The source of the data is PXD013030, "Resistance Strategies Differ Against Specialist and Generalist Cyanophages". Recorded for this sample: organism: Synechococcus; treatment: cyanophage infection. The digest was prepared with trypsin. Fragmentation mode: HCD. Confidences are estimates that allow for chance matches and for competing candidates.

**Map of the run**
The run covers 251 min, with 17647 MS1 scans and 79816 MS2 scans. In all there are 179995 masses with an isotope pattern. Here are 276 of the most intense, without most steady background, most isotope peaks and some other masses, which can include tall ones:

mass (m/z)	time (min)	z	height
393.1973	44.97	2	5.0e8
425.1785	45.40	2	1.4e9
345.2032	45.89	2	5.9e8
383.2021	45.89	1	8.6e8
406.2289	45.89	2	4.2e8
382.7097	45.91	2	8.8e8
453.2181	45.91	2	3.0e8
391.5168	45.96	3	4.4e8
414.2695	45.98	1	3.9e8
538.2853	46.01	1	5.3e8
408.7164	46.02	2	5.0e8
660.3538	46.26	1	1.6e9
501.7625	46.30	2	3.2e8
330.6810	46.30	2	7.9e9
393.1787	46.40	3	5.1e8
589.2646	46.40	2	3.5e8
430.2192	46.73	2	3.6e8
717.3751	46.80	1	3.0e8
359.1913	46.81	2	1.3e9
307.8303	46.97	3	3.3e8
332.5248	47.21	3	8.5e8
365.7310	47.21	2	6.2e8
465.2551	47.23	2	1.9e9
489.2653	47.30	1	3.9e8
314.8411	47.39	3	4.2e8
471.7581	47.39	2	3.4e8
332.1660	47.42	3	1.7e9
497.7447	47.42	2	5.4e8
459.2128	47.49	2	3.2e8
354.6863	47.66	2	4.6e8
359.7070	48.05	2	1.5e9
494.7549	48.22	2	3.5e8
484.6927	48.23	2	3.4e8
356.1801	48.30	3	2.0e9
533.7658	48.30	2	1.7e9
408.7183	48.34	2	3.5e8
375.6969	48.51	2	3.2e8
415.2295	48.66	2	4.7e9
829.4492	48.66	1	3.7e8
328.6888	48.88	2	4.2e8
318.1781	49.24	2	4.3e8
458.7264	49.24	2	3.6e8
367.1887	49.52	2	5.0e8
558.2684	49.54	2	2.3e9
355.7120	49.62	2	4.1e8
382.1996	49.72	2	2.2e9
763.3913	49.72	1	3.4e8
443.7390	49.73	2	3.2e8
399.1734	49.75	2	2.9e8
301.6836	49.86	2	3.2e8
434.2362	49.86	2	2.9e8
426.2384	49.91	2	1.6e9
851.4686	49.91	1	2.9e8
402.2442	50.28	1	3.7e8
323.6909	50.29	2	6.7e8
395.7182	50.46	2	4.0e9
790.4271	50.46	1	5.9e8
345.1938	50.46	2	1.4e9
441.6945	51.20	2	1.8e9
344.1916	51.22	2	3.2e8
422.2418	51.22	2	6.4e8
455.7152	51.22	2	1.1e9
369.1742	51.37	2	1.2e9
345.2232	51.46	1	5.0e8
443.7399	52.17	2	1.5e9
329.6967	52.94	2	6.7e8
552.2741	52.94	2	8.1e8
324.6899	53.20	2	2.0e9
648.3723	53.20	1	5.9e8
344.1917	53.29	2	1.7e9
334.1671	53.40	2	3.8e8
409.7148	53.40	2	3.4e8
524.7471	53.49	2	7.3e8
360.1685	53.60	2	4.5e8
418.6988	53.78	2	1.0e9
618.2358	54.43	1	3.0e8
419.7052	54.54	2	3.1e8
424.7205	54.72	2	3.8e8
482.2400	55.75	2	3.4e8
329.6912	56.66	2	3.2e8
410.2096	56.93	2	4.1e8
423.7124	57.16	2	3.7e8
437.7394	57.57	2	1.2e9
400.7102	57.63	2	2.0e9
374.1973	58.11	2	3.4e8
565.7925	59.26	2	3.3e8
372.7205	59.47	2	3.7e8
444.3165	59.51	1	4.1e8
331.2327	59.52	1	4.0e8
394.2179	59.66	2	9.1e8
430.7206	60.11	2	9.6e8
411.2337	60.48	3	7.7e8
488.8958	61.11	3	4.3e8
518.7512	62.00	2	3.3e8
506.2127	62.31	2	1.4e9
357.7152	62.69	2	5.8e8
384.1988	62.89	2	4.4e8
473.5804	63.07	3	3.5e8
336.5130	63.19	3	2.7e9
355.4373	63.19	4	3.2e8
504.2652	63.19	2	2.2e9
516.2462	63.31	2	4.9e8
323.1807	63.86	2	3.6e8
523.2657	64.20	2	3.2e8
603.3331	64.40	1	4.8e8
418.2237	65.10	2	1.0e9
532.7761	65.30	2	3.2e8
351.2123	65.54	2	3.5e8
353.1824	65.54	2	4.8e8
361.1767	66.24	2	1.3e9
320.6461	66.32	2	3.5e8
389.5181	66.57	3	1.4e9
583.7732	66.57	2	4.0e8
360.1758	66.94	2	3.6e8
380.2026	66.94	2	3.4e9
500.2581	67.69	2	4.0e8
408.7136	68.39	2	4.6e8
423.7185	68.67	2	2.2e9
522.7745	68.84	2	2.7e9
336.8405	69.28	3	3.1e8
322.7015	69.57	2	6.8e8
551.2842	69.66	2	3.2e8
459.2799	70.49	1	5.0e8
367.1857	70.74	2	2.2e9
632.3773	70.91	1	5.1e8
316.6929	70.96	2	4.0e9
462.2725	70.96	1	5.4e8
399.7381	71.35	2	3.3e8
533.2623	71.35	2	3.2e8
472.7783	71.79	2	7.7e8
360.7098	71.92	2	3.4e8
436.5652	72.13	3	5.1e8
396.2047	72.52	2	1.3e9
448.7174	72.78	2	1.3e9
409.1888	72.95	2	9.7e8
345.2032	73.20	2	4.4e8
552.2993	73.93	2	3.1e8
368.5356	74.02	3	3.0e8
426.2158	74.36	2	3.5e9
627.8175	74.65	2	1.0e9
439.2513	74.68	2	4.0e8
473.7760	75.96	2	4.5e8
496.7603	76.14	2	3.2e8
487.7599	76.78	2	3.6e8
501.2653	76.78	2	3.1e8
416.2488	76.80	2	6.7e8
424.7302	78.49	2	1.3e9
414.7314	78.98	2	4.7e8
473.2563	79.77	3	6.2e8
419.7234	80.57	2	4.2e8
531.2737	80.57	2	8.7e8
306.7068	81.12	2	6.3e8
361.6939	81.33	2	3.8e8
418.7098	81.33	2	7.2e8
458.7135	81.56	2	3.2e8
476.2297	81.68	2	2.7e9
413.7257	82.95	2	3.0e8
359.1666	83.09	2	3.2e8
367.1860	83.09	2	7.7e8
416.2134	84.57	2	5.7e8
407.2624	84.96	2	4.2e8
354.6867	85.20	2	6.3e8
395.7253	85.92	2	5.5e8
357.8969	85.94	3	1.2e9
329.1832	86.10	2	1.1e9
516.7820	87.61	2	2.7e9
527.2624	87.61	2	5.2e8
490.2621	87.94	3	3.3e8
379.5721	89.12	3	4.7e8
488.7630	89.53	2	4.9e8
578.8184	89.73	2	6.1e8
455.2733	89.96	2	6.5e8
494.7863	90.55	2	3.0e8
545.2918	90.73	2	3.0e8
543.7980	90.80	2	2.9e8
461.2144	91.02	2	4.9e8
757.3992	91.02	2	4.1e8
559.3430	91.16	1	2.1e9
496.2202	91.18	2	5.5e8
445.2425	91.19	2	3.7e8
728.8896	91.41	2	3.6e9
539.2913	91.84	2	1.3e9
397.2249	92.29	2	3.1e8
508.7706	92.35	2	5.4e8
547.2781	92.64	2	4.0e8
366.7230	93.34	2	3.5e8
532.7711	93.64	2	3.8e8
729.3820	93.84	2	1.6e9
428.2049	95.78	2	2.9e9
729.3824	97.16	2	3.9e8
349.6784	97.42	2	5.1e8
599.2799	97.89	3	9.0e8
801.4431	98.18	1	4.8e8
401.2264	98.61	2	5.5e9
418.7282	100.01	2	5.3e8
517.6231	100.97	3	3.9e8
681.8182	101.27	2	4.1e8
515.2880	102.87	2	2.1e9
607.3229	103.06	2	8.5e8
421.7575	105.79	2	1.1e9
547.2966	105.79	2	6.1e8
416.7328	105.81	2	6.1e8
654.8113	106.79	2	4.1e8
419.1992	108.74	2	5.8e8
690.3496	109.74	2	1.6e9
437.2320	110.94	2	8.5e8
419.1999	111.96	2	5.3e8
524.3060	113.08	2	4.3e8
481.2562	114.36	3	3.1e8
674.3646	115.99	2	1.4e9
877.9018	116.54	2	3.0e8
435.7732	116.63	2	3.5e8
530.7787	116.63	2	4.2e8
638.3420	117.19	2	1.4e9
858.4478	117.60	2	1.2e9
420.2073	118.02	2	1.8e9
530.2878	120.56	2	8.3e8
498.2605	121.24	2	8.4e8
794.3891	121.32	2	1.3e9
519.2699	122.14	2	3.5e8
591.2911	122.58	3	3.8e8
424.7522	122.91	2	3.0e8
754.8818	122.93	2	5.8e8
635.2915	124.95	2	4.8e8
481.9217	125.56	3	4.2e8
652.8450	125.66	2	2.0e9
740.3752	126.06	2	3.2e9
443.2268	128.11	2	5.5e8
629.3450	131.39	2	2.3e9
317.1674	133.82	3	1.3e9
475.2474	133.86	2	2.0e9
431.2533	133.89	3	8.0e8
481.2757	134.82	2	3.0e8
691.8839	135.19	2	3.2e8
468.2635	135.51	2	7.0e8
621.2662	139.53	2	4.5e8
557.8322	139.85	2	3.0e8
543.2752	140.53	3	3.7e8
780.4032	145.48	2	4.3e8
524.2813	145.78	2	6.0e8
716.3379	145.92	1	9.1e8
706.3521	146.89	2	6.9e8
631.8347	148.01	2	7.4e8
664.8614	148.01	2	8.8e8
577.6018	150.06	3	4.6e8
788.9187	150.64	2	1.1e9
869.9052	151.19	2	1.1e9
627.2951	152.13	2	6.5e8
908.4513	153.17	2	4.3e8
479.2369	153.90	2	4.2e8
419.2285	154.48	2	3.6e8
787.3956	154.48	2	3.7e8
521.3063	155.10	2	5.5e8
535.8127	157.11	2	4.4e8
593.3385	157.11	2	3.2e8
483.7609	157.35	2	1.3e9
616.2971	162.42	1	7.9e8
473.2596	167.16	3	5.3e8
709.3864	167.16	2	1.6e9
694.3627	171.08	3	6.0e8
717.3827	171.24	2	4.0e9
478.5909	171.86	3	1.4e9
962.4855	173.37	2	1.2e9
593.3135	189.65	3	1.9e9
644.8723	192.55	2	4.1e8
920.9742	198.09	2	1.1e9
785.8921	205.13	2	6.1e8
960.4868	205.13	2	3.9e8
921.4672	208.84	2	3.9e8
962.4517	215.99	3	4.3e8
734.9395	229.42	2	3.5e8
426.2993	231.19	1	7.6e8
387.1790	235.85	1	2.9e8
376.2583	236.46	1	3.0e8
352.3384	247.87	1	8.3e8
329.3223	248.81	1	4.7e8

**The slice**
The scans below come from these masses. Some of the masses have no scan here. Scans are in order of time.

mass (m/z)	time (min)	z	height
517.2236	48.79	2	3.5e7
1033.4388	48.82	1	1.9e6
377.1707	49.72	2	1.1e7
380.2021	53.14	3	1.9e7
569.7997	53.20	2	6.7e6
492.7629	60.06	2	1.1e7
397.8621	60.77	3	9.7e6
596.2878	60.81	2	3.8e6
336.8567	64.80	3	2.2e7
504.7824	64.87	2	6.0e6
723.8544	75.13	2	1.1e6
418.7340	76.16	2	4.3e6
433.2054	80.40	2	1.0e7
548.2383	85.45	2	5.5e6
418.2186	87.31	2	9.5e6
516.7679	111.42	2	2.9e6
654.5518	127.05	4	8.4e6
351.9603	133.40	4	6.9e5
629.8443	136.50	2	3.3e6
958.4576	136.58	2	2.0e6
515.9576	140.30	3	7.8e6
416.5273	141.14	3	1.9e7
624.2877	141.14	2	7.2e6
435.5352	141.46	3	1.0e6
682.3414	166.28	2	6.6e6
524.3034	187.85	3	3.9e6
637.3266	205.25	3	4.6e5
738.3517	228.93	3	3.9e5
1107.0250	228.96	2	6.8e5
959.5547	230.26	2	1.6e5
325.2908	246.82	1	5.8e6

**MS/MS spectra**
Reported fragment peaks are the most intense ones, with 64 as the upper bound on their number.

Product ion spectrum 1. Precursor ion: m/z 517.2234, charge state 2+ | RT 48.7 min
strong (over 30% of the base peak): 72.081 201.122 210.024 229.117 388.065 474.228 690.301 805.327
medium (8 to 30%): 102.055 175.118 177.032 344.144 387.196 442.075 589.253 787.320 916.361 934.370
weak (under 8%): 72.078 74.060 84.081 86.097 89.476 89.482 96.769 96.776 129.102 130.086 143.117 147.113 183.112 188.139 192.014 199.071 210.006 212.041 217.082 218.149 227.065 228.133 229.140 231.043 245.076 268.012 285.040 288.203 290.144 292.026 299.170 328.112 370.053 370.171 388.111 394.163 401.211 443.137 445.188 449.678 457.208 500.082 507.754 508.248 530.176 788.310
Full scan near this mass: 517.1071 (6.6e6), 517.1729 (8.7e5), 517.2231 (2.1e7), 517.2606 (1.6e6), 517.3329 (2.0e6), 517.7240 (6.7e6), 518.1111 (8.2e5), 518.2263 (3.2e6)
Ranking:
1. VEDTDSPDR (prob. 0.99)
Fragment annotation:
72.08 → imm(V)
74.06 → imm(T)
102.06 → imm(E)
175.12 → y(1)
199.07 → int(DT-H2O)
201.12 → a(2)
217.08 → int(DT)
227.07 → int(ED-H2O)
229.12 → b(2)
245.08 → int(ED)
290.14 → y(2)
344.14 → b(3)
370.17 → y(3)-NH3
387.20 → y(3)
394.16 → y(7)-H2O++
445.19 → b(4)
474.23 → y(4)
589.25 → y(5)
690.30 → y(6)
787.32 → y(7)-H2O
805.33 → y(7)
916.36 → y(8)-H2O
934.37 → y(8)

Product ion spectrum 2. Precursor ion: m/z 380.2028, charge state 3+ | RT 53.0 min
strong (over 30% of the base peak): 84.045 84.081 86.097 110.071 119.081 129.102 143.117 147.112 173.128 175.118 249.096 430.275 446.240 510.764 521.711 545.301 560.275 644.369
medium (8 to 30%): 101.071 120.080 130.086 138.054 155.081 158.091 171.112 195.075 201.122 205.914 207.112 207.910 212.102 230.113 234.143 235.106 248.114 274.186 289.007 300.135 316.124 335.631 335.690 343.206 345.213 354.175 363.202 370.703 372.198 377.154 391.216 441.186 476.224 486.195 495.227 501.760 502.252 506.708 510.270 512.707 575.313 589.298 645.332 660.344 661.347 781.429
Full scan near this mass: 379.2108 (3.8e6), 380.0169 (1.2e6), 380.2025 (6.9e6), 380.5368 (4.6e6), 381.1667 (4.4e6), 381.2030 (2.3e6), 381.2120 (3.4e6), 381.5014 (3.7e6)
Ranking:
1. TQQHVN[+0.9840]GVVR (prob. 0.99)
Fragment annotation:
84.05 → imm(Q-NH3)
101.07 → imm(Q)
110.07 → imm(H)
158.09 → y(1)-NH3
175.12 → y(1)
212.10 → b(2)-H2O
230.11 → b(2)
248.11 → b(4)++
274.19 → y(2)
391.22 → y(7)++
430.28 → y(4)
495.23 → b(4)
510.76 → y(9)-NH3++
545.30 → y(5)
644.37 → y(6)
781.43 → y(7)

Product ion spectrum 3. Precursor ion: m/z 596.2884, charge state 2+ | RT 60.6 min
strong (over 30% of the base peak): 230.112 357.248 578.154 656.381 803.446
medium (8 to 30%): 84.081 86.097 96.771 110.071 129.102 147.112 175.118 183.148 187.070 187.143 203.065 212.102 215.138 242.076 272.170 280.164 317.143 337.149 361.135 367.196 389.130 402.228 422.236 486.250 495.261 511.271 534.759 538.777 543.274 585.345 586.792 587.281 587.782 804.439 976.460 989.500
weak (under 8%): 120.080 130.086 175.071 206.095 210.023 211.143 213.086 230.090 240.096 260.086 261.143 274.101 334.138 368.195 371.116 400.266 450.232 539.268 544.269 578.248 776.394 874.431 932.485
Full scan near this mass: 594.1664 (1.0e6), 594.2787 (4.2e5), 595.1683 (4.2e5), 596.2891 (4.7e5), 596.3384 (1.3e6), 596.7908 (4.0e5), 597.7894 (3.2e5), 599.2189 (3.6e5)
Ranking:
1. DSGEFAGQKPR (prob. 0.99)
Fragment annotation:
84.08 → imm(K-NH3)
120.08 → imm(F)
175.07 → a(2)
175.12 → y(1)
203.07 → b(2)
242.08 → b(3)-H2O
260.09 → b(3)
272.17 → y(2)
274.10 → int(SGE)
334.14 → int(GEF)
361.14 → a(4)
371.12 → b(4)-H2O
389.13 → b(4)
400.27 → y(3)
402.23 → y(7)++
486.25 → y(9)-H2O++
495.26 → y(9)++
538.78 → y(10)++
585.35 → y(5)
587.28 → precursor-H2O++
587.78 → precursor-NH3++
656.38 → y(6)
803.45 → y(7)
932.49 → y(8)
989.50 → y(9)

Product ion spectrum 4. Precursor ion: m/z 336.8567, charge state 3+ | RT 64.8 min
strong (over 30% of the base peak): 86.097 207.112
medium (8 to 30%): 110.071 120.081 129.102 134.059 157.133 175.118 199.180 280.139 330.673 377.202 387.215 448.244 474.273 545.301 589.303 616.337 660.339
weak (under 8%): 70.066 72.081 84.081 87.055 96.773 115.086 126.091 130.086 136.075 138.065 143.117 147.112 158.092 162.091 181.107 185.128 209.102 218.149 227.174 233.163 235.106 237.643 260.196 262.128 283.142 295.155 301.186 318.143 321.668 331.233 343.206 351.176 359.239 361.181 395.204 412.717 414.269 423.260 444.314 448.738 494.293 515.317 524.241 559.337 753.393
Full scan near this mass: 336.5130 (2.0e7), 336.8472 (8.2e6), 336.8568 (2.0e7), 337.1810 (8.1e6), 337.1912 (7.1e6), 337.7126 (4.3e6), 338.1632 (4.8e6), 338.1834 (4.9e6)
Ranking:
1. IAAHAADIAR (prob. 0.99)
Fragment annotation:
86.10 → imm(L/I)
110.07 → imm(H)
157.13 → a(2)
158.09 → y(1)-NH3
175.12 → y(1)
181.11 → int(AH-CO)
185.13 → b(2)
209.10 → int(AH)
280.14 → int(AAH)
351.18 → int(AAHA)
359.24 → y(3)
377.20 → y(7)++
412.72 → y(8)++
448.24 → y(9)++
545.30 → y(5)
616.34 → y(6)
753.39 → y(7)

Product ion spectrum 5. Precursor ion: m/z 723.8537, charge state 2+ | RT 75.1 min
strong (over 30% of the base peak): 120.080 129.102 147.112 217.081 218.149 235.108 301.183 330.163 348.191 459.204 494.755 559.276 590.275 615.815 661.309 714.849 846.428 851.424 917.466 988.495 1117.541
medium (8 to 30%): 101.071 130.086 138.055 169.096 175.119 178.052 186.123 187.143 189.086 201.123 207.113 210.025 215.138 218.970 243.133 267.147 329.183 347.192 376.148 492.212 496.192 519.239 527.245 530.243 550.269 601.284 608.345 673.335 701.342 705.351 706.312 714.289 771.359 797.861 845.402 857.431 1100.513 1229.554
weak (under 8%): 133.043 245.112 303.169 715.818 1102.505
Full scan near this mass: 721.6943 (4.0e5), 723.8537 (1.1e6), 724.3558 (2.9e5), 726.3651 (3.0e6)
Ranking:
1. TDIEAAK[+57.0215]AAGDEAK (prob. 0.90)
Fragment annotation:
129.10 → y(1)-H2O
130.09 → y(1)-NH3
147.11 → y(1)
189.09 → a(2)
201.12 → y(2)-NH3
215.14 → int(IE-CO)
217.08 → b(2)
218.15 → y(2)
243.13 → int(IE)
329.18 → y(3)-H2O
330.16 → b(3)
347.19 → y(3)
459.20 → b(4)
494.76 → y(10)++
519.24 → y(5)
530.24 → b(5)
550.27 → y(11)-H2O++
559.28 → y(11)++
590.28 → y(6)
601.28 → b(6)
615.82 → y(12)++
661.31 → y(7)
673.34 → y(13)++
714.85 → precursor-H2O++
846.43 → y(8)
857.43 → b(8)
917.47 → y(9)
988.50 → y(10)
1100.51 → b(11)
1117.54 → y(11)
1229.55 → b(12)

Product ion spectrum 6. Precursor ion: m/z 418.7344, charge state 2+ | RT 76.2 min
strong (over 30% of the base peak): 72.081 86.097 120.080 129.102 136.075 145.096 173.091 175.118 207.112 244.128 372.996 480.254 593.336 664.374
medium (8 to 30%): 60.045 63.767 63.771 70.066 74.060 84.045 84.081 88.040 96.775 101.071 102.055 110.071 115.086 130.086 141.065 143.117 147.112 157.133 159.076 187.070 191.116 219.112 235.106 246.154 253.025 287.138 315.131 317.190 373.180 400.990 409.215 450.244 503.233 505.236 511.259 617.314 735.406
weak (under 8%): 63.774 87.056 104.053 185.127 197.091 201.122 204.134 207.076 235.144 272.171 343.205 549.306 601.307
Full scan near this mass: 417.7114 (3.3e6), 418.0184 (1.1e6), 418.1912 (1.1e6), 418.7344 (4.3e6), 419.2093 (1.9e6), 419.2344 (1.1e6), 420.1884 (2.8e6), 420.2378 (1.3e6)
Ranking:
1. TAAIYAAR (prob. 0.99)
Fragment annotation:
74.06 → a(1)
86.10 → imm(L/I)
136.08 → imm(Y)
145.10 → a(2)
157.13 → int(AI-CO)
173.09 → b(2)
175.12 → y(1)
185.13 → int(AI)
207.11 → int(YA-CO)
235.11 → int(YA)
244.13 → b(3)
246.15 → y(2)
317.19 → y(3)
480.25 → y(4)
593.34 → y(5)
664.37 → y(6)
735.41 → y(7)

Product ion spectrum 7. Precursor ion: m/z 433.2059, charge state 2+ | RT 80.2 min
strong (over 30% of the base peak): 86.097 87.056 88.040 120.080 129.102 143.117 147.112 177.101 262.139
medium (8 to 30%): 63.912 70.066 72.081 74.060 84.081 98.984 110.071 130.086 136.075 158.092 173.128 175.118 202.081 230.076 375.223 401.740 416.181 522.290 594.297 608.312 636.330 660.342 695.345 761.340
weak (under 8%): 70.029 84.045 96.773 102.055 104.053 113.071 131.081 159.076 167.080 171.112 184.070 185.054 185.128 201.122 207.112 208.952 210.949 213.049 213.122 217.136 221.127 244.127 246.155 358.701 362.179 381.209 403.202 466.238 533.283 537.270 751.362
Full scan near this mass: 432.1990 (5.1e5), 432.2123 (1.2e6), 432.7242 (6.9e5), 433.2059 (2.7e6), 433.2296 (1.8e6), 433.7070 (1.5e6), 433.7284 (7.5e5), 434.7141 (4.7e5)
Ranking:
1. NDNFIDK (prob. 0.99)
Fragment annotation:
84.08 → imm(K-NH3)
86.10 → imm(L/I)
87.06 → a(1)
88.04 → imm(D)
120.08 → imm(F)
129.10 → y(1)-H2O
130.09 → y(1)-NH3
147.11 → y(1)
202.08 → a(2)
213.05 → b(2)-NH3
230.08 → b(2)
244.13 → y(2)-H2O
262.14 → y(2)
375.22 → y(3)
522.29 → y(4)
636.33 → y(5)
751.36 → y(6)

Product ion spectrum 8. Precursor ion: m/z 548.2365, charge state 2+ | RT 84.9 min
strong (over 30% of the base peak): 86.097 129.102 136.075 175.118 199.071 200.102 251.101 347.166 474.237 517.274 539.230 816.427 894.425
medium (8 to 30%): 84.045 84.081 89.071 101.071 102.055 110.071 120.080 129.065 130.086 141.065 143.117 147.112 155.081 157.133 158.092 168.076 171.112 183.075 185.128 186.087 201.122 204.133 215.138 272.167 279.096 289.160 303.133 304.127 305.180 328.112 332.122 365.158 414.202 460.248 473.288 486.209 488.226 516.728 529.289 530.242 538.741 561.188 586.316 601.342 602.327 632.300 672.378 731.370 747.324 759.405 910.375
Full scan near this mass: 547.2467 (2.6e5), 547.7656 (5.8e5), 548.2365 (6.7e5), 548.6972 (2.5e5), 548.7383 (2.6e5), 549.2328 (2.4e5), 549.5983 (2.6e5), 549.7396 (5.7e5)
Ranking:
1. QGYDDGLGDR (prob. 0.99)
Fragment annotation:
84.05 → imm(Q-NH3)
86.10 → imm(L/I)
101.07 → a(1)
136.08 → imm(Y)
158.09 → a(2)
168.08 → b(2)-H2O
175.12 → y(1)
186.09 → b(2)
332.12 → b(3)-NH3
347.17 → y(3)
365.16 → y(7)-H2O++
460.25 → y(4)
517.27 → y(5)
539.23 → precursor-H2O++
561.19 → b(5)-H2O
632.30 → y(6)
747.32 → y(7)
910.38 → y(8)
Probably mixed in: DYGSAQALNR (2+, m/z 547.76): b(2) 279.10, y(2) 289.16, y(5) 601.34, y(6) 672.38, y(7) 759.41, y(8) 816.43

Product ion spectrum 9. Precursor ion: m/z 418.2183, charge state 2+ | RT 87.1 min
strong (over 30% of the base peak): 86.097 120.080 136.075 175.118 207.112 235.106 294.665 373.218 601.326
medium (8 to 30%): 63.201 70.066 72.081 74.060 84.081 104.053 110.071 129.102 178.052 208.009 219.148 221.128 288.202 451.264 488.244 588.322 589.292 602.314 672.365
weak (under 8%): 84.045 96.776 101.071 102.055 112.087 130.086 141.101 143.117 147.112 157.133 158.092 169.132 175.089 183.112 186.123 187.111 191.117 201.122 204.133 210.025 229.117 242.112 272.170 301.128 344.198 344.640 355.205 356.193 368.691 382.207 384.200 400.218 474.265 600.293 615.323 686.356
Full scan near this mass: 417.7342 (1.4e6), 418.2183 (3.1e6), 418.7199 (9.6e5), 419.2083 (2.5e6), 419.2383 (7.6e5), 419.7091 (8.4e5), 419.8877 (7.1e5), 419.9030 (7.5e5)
Ranking:
1. YAIDPTR (prob. 0.99)
Fragment annotation:
70.07 → imm(P)
74.06 → imm(T)
86.10 → imm(L/I)
112.09 → imm(R-NH3)
136.08 → imm(Y)
158.09 → y(1)-NH3
175.12 → y(1)
201.12 → int(ID-CO)
207.11 → a(2)
229.12 → int(ID)
235.11 → b(2)
355.21 → y(3)-H2O
356.19 → y(3)-NH3
373.22 → y(3)
488.24 → y(4)
601.33 → y(5)
672.37 → y(6)

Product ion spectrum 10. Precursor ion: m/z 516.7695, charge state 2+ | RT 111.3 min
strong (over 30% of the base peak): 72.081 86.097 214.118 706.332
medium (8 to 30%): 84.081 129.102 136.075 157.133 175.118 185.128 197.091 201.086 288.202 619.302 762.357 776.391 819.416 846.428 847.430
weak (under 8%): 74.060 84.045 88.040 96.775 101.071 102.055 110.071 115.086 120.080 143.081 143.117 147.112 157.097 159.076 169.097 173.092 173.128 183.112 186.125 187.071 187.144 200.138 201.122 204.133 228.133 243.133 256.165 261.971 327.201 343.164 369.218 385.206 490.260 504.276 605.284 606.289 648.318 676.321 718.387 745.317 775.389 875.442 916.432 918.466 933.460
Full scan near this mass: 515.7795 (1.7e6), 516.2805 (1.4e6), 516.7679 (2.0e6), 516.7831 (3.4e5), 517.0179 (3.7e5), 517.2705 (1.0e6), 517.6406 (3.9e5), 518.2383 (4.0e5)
Ranking:
1. VNLSDTDLR (prob. 0.99)
Fragment annotation:
72.08 → imm(V)
74.06 → imm(T)
86.10 → imm(L/I)
88.04 → imm(D)
173.13 → int(LS-CO)
175.12 → y(1)
183.11 → int(LS-H2O)
186.13 → a(2)
197.09 → b(2)-NH3
200.14 → int(NL-CO)
201.12 → int(LS)
214.12 → b(2)
228.13 → int(NL)
288.20 → y(2)
327.20 → b(3)
504.28 → y(4)
619.30 → y(5)
706.33 → y(6)
819.42 → y(7)
916.43 → y(8)-NH3
933.46 → y(8)

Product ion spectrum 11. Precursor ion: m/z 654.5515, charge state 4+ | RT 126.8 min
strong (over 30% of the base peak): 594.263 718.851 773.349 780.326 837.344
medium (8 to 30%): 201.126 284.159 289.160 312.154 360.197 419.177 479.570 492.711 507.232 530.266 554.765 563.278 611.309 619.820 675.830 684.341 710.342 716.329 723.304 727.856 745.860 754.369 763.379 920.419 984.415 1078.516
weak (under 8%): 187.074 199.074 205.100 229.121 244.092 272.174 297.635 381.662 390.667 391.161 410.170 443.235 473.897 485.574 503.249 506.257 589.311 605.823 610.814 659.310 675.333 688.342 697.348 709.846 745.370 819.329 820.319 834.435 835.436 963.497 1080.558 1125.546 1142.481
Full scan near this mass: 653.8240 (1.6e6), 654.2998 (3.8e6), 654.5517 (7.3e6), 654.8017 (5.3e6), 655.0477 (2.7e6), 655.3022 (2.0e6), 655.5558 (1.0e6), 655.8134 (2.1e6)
Ranking:
1. [+42.0106]-M[+15.9949]DLSKPSTQANLESAFGGESM[+15.9949]ANR (prob. 0.60)
2. M[+15.9949]DLSK[+42.0106]PSTQANLESAFGGESM[+15.9949]ANR (prob. 0.25)
The doubt is over which residue is modified.
Fragment annotation (best match):
244.09 → int(GGE)
289.16 → y(2)
297.64 → y(5)++
360.20 → y(3)
381.66 → y(7)-H2O++
390.67 → y(7)++
391.16 → int(FGGE)
410.17 → y(8)-H2O++
419.18 → y(8)++
443.24 → y(4)-CH4SO
492.71 → y(9)++
507.23 → y(4)
530.27 → y(5)-CH4SO
594.26 → y(5)
659.31 → y(6)-CH4SO
716.33 → y(7)-CH4SO
723.30 → y(6)
773.35 → y(8)-CH4SO
780.33 → y(7)
820.32 → y(8)-NH3
837.34 → y(8)
920.42 → y(9)-CH4SO
984.42 → y(9)
1142.48 → y(11)

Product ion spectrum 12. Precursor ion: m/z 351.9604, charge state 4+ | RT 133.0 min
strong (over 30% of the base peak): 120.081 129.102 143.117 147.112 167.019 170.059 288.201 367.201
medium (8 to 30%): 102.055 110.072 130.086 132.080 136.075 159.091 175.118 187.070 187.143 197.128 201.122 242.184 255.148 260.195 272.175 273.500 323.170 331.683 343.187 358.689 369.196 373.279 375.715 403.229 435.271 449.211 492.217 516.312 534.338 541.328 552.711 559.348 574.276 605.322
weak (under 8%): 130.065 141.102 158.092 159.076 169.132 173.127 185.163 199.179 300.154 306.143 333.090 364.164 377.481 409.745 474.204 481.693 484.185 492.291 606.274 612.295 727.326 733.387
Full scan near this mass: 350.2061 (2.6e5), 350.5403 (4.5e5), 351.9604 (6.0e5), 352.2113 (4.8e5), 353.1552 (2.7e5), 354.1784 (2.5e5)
Ranking:
1. KLPHGEAIGELLK (prob. 0.99)
Fragment annotation:
102.06 → imm(E)
110.07 → imm(H)
129.10 → y(1)-H2O
130.09 → y(1)-NH3
147.11 → y(1)
187.14 → y(3)++
242.18 → b(2)
260.20 → y(2)
300.15 → int(IGE)
323.17 → b(6)-NH3++
331.68 → b(6)++
358.69 → b(7)-NH3++
367.20 → b(7)++
373.28 → y(3)
492.22 → int(PHGEA)
541.33 → y(5)-H2O
733.39 → b(7)

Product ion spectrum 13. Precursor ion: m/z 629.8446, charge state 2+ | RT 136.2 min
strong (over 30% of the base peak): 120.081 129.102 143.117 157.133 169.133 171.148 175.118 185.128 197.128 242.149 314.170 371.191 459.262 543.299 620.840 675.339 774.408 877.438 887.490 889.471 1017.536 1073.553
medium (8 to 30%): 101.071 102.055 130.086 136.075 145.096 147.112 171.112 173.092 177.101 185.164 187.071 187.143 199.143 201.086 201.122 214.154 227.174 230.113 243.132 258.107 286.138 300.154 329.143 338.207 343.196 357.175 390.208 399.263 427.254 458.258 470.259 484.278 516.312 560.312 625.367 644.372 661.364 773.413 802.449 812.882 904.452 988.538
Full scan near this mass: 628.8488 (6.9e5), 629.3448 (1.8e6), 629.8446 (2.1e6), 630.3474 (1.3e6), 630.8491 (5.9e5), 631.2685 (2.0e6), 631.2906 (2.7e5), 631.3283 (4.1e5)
Ranking:
1. QLLMEQAGQLK (prob. 0.99)
Fragment annotation:
101.07 → a(1)
102.06 → imm(E)
129.10 → y(1)-H2O
130.09 → y(1)-NH3
147.11 → y(1)
214.15 → a(2)
242.15 → b(2)
338.21 → b(3)-NH3
516.31 → y(5)
620.84 → precursor-H2O++
644.37 → y(6)
773.41 → y(7)
904.45 → y(8)
1017.54 → y(9)

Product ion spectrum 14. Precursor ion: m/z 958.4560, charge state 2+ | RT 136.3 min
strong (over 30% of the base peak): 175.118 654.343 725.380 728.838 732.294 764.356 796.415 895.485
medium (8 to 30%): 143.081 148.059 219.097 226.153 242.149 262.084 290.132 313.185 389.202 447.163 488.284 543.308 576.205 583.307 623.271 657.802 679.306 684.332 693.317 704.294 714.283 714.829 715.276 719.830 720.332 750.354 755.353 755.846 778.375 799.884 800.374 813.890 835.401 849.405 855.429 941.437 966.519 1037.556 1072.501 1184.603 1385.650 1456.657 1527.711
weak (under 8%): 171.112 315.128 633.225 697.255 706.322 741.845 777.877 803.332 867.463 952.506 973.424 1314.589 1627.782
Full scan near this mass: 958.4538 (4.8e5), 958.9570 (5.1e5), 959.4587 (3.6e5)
Ranking:
1. C[+57.0215]TGQEGVPKEEVAAAVAAE (prob. 0.99)
Fragment annotation:
143.08 → int(AA)
148.06 → y(1)
171.11 → int(VA)
219.10 → y(2)
226.15 → int(PK)
242.15 → int(VAA)
262.08 → b(2)
290.13 → y(3)
313.19 → int(VAAA)
315.13 → int(GQE)
389.20 → y(4)
447.16 → b(4)
576.21 → b(5)
583.31 → int(PKEEV)
633.23 → b(6)
654.34 → int(PKEEVA)
657.80 → b(12)++
693.32 → b(13)++
704.29 → a(7)
714.28 → b(7)-H2O
715.28 → b(7)-NH3
719.83 → b(14)-H2O++
720.33 → b(14)-NH3++
728.84 → b(14)++
732.29 → b(7)
755.35 → b(15)-H2O++
755.85 → b(15)-NH3++
764.36 → b(15)++
813.89 → b(16)++
849.41 → b(17)++
1184.60 → y(12)
1314.59 → b(12)
1456.66 → b(14)
1527.71 → b(15)

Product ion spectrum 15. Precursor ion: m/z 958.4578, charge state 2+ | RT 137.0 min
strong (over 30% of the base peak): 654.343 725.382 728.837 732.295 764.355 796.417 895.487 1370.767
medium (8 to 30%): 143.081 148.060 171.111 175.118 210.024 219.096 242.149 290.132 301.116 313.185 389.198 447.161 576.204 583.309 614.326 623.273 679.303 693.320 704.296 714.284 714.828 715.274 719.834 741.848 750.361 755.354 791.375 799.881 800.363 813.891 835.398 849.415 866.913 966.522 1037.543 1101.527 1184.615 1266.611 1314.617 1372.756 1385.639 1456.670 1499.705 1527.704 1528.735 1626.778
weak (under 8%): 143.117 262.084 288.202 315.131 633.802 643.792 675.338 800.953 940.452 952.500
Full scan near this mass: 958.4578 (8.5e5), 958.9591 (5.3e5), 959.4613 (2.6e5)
The same precursor as scan 14. The peaks in common include scan 14's b(15)++, b(16)++, b(17)++, y(1), y(2), y(3), y(4) and y(12).
Ranking:
1. C[+57.0215]TGQEGVPKEEVAAAVAAE (prob. 0.99)
Fragment annotation:
143.08 → int(AA)
143.12 → int(VA-CO)
148.06 → y(1)
171.11 → int(VA)
219.10 → y(2)
242.15 → int(VAA)
262.08 → b(2)
290.13 → y(3)
313.19 → int(VAAA)
315.13 → int(GQE)
389.20 → y(4)
447.16 → b(4)
576.20 → b(5)
583.31 → int(PKEEV)
654.34 → int(PKEEVA)
693.32 → b(13)++
704.30 → a(7)
714.28 → b(7)-H2O
715.27 → b(7)-NH3
719.83 → b(14)-H2O++
728.84 → b(14)++
732.30 → b(7)
755.35 → b(15)-H2O++
764.36 → b(15)++
813.89 → b(16)++
849.42 → b(17)++
1184.62 → y(12)
1314.62 → b(12)
1385.64 → b(13)
1456.67 → b(14)
1499.71 → a(15)
1527.70 → b(15)
1626.78 → b(16)

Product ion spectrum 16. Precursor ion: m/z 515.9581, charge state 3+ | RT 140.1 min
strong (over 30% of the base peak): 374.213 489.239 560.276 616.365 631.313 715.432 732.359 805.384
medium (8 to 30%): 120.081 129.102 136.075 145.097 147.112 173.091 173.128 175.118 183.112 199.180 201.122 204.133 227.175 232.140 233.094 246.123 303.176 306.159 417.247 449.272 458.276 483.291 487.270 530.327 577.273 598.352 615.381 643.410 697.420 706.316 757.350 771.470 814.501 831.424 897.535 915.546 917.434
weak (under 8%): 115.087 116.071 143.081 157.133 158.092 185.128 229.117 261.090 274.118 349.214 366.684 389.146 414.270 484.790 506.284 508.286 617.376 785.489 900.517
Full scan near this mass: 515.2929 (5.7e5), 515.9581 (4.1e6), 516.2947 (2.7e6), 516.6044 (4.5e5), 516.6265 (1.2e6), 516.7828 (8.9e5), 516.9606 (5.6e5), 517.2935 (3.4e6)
Ranking:
1. KSVVTTVVTAADAAGR (prob. 0.99)
Fragment annotation:
115.09 → int(AA-CO)
143.08 → int(AA)
145.10 → int(TA-CO)
158.09 → y(1)-NH3
173.09 → int(TA)
173.13 → int(VT-CO)
175.12 → y(1)
183.11 → int(VT-H2O)
201.12 → int(VT)
232.14 → y(2)
303.18 → y(3)
349.21 → b(7)-H2O++
366.68 → y(8)++
374.21 → y(4)
414.27 → b(4)
449.27 → b(9)-H2O++
458.28 → b(9)++
484.79 → b(10)-H2O++
489.24 → y(5)
560.28 → y(6)
598.35 → b(6)-H2O
616.37 → b(6)
631.31 → y(7)
697.42 → b(7)-H2O
715.43 → b(7)
732.36 → y(8)
814.50 → b(8)
831.42 → y(9)
897.54 → b(9)-H2O
915.55 → b(9)

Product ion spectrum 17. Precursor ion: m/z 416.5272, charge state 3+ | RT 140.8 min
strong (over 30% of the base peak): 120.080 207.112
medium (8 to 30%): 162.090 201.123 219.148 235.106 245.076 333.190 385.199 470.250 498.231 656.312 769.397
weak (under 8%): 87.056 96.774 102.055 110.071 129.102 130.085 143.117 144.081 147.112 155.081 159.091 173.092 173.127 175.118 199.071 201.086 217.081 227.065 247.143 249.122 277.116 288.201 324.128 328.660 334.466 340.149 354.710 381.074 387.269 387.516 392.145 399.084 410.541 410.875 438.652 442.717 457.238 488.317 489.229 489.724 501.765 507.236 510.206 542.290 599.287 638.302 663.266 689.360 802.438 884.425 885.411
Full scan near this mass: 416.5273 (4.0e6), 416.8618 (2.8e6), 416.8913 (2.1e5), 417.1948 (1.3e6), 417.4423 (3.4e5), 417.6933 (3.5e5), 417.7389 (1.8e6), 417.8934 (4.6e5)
Ranking:
1. SFEDLGEHWK (prob. 0.99)
Fragment annotation:
102.06 → imm(E)
110.07 → imm(H)
120.08 → imm(F)
129.10 → y(1)-H2O
130.09 → y(1)-NH3
147.11 → y(1)
159.09 → imm(W)
207.11 → a(2)
217.08 → int(ED-CO)
227.07 → int(ED-H2O)
235.11 → b(2)
245.08 → int(ED)
249.12 → int(FE-CO)
277.12 → int(FE)
324.13 → int(GEH)
328.66 → y(5)++
333.19 → y(2)
385.20 → y(6)++
387.52 → y(9)+++
392.15 → int(FED)
442.72 → y(7)++
470.25 → y(3)
498.23 → y(8)-H2O++
507.24 → y(8)++
510.21 → int(GEHW)
599.29 → y(4)
638.30 → y(5)-H2O
656.31 → y(5)
769.40 → y(6)
884.43 → y(7)

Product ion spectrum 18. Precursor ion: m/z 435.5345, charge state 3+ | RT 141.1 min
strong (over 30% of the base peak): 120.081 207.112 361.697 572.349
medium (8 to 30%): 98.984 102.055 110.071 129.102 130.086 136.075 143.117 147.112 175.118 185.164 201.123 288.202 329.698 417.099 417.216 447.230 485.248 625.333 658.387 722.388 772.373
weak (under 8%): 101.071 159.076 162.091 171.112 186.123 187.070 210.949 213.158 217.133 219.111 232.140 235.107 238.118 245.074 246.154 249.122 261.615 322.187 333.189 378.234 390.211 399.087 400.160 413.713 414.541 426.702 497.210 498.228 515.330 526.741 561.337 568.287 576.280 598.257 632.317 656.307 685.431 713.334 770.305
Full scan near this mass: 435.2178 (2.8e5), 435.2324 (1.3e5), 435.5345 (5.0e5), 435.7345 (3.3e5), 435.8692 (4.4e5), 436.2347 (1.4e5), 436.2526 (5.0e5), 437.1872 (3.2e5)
Relative to scan 17, this peptide measures about 57.02 Da heavier. Recurring here: scan 17's b(2), y(1) and y(2). Moved by the same mass, divided by the ion's charge: scan 17's y(4) to 656.31, y(5) to 713.33, y(6)++ to 413.71.
Ranking:
1. SFEDLGEH[+57.0215]WK (prob. 0.55)
2. SFEDLGE[+57.0215]HWK (prob. 0.15)
The doubt is over which residue is modified.
Fragment annotation (best match):
102.06 → imm(E)
110.07 → imm(H)
120.08 → imm(F)
129.10 → y(1)-H2O
130.09 → y(1)-NH3
147.11 → y(1)
207.11 → a(2)
235.11 → b(2)
333.19 → y(2)
413.71 → y(6)++
526.74 → y(8)-H2O++
656.31 → y(4)
713.33 → y(5)

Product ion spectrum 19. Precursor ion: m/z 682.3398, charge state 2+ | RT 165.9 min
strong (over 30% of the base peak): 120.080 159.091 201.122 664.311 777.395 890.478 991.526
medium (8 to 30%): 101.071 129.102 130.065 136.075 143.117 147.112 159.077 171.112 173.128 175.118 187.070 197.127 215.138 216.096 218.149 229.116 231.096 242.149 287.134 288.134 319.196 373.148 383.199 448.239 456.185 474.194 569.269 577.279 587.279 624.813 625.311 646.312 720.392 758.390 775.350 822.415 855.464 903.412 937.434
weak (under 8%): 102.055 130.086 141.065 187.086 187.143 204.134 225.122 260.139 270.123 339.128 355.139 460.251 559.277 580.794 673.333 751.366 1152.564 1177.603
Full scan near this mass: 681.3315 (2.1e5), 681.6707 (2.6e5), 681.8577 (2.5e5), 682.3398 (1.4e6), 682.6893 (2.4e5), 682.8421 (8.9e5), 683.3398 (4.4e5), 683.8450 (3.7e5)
Ranking:
1. ADWTLLSEETAK (prob. 0.99)
Fragment annotation:
102.06 → imm(E)
129.10 → y(1)-H2O
130.09 → y(1)-NH3
147.11 → y(1)
159.08 → a(2)
159.09 → imm(W)
187.07 → b(2)
187.14 → int(TL-CO)
197.13 → int(TL-H2O)
201.12 → y(2)-NH3
215.14 → int(TL)
218.15 → y(2)
231.10 → int(ET)
260.14 → int(WT-CO)
270.12 → int(WT-H2O)
288.13 → int(WT)
319.20 → y(3)
355.14 → b(3)-H2O
373.15 → b(3)
448.24 → y(4)
456.19 → b(4)-H2O
474.19 → b(4)
569.27 → b(5)-H2O
577.28 → y(5)
580.79 → y(10)-NH3++
587.28 → b(5)
664.31 → y(6)
673.33 → precursor-H2O++
777.40 → y(7)
890.48 → y(8)
991.53 → y(9)
1177.60 → y(10)

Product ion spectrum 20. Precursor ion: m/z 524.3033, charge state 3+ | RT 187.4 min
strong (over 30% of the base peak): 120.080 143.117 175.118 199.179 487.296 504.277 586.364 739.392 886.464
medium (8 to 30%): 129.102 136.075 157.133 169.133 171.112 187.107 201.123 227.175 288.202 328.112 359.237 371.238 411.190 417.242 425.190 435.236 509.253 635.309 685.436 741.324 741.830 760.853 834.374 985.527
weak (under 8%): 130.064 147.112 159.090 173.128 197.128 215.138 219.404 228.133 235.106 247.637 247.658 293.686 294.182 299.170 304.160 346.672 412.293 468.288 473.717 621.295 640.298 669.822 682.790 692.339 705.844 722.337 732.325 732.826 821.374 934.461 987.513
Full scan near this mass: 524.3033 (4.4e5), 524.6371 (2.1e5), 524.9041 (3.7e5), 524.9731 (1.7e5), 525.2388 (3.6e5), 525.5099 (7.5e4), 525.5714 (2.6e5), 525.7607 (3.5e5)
Ranking:
1. KLGLPDDFVVQAIR (prob. 0.99)
Fragment annotation:
120.08 → imm(F)
143.12 → int(LG-CO)
171.11 → int(LG)
175.12 → y(1)
228.13 → int(VQ)
288.20 → y(2)
293.69 → y(5)++
299.17 → int(VQA)
328.11 → int(PDD)
359.24 → y(3)
412.29 → b(4)
487.30 → y(4)
586.36 → y(5)
685.44 → y(6)
739.39 → b(7)
886.46 → b(8)
985.53 → b(9)

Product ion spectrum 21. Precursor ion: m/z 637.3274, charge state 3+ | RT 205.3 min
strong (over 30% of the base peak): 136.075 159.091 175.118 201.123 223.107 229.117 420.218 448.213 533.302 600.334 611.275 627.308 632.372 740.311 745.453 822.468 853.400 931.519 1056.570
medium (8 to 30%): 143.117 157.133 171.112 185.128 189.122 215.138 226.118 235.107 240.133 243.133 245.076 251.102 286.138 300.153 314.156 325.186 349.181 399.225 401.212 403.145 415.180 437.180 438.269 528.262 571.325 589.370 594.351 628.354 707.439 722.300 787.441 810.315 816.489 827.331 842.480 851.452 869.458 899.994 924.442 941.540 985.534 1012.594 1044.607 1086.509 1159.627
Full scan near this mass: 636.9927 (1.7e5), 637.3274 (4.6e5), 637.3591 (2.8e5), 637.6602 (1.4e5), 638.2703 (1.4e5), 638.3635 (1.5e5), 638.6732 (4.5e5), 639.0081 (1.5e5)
Ranking:
1. LPGAVIGVDYALEYGTDR selected as M+1 (prob. 0.99)
Fragment annotation:
136.08 → imm(Y)
175.12 → y(1)
226.12 → int(PGA)
325.19 → int(PGAV)
438.27 → b(5)
448.21 → y(4)
611.28 → y(5)
707.44 → b(8)
722.30 → y(6)-H2O
740.31 → y(6)
822.47 → b(9)
853.40 → y(7)
924.44 → y(8)
985.53 → b(10)
1056.57 → b(11)

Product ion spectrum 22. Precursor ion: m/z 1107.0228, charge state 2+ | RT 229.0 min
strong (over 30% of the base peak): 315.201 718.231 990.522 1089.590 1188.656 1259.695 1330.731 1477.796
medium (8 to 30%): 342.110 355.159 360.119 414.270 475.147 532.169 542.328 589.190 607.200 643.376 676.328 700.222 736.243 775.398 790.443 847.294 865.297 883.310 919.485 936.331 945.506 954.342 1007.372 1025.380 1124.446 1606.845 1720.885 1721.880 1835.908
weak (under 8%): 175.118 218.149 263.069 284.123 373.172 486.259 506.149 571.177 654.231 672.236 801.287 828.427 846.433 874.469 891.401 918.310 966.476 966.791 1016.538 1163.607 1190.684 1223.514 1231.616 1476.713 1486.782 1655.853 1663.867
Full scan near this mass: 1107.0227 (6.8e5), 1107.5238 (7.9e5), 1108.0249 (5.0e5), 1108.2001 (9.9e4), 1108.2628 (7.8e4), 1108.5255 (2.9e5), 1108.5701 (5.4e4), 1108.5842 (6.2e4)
Ranking:
1. ETM[+15.9949]DGGEFAAVVAEFTQVPAK (prob. 0.99)
Fragment annotation:
218.15 → y(2)
263.07 → int(M[+15.9949]D)
315.20 → y(3)
360.12 → b(3)-H2O
414.27 → y(4)
475.15 → b(4)-H2O
532.17 → b(5)-H2O
542.33 → y(5)
589.19 → b(6)-H2O
607.20 → b(6)
643.38 → y(6)
718.23 → b(7)-H2O
736.24 → b(7)
790.44 → y(7)
865.30 → b(8)-H2O
883.31 → b(8)
919.49 → y(8)
936.33 → b(9)-H2O
954.34 → b(9)
990.52 → y(9)
1007.37 → b(10)-H2O
1025.38 → b(10)
1089.59 → y(10)
1124.45 → b(11)
1188.66 → y(11)
1223.51 → b(12)
1259.70 → y(12)
1330.73 → y(13)
1477.80 → y(14)
1606.85 → y(15)
1663.87 → y(16)
1720.89 → y(17)
1721.88 → y(17) isotope
1835.91 → y(18)

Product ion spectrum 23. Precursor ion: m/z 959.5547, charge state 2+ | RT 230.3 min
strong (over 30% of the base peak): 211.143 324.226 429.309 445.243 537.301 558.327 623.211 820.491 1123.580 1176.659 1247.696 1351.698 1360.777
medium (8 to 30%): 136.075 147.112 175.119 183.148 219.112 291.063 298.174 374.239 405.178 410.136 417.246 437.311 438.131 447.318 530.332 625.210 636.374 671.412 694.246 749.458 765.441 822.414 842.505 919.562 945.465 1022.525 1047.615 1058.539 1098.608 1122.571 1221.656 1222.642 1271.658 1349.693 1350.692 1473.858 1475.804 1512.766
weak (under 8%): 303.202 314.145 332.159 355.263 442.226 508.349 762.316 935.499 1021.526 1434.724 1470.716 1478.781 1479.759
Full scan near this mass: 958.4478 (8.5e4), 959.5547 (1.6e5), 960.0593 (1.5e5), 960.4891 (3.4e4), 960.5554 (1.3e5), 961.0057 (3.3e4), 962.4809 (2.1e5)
Ranking:
1. FSPLILAEQVAIVYAGVK (prob. 0.99)
Fragment annotation:
136.08 → imm(Y)
147.11 → y(1)
183.15 → int(PL-CO)
211.14 → int(PL)
298.17 → int(SPL)
303.20 → y(3)
314.15 → b(3)-H2O
324.23 → int(PLI)
332.16 → b(3)
374.24 → y(4)
417.25 → a(4)
437.31 → int(PLIL)
442.23 → int(LAEQ)
445.24 → b(4)
508.35 → int(PLILA)
530.33 → a(5)
537.30 → y(5)
558.33 → b(5)
636.37 → y(6)
671.41 → b(6)
749.46 → y(7)
820.49 → y(8)
842.51 → y(16)++
919.56 → y(9)
1047.62 → y(10)
1098.61 → b(10)
1176.66 → y(11)
1247.70 → y(12)
1360.78 → y(13)
1473.86 → y(14)

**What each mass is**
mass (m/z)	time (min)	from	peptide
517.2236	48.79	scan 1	VEDTDSPDR
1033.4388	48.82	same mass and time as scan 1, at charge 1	VEDTDSPDR
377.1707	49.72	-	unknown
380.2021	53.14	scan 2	TQQHVN[+0.9840]GVVR
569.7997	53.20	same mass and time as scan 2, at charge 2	TQQHVN[+0.9840]GVVR
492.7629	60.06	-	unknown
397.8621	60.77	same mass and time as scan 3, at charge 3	DSGEFAGQKPR
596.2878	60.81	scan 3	DSGEFAGQKPR
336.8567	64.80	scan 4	IAAHAADIAR
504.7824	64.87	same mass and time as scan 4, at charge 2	IAAHAADIAR
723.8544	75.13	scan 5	TDIEAAK[+57.0215]AAGDEAK
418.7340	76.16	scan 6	TAAIYAAR
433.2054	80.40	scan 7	NDNFIDK
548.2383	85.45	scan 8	QGYDDGLGDR
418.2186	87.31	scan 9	YAIDPTR
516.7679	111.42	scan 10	VNLSDTDLR
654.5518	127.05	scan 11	[+42.0106]-M[+15.9949]DLSKPSTQANLESAFGGESM[+15.9949]ANR (site uncertain)
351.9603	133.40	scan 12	KLPHGEAIGELLK
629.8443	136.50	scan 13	QLLMEQAGQLK
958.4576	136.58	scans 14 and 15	C[+57.0215]TGQEGVPKEEVAAAVAAE
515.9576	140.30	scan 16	KSVVTTVVTAADAAGR
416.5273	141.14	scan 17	SFEDLGEHWK
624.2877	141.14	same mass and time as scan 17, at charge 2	SFEDLGEHWK
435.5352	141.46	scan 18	SFEDLGEH[+57.0215]WK (uncertain)
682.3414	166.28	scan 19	ADWTLLSEETAK
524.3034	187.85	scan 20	KLGLPDDFVVQAIR
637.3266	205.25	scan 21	LPGAVIGVDYALEYGTDR selected as M+1
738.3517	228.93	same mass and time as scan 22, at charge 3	ETM[+15.9949]DGGEFAAVVAEFTQVPAK
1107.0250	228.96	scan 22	ETM[+15.9949]DGGEFAAVVAEFTQVPAK
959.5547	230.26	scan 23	FSPLILAEQVAIVYAGVK
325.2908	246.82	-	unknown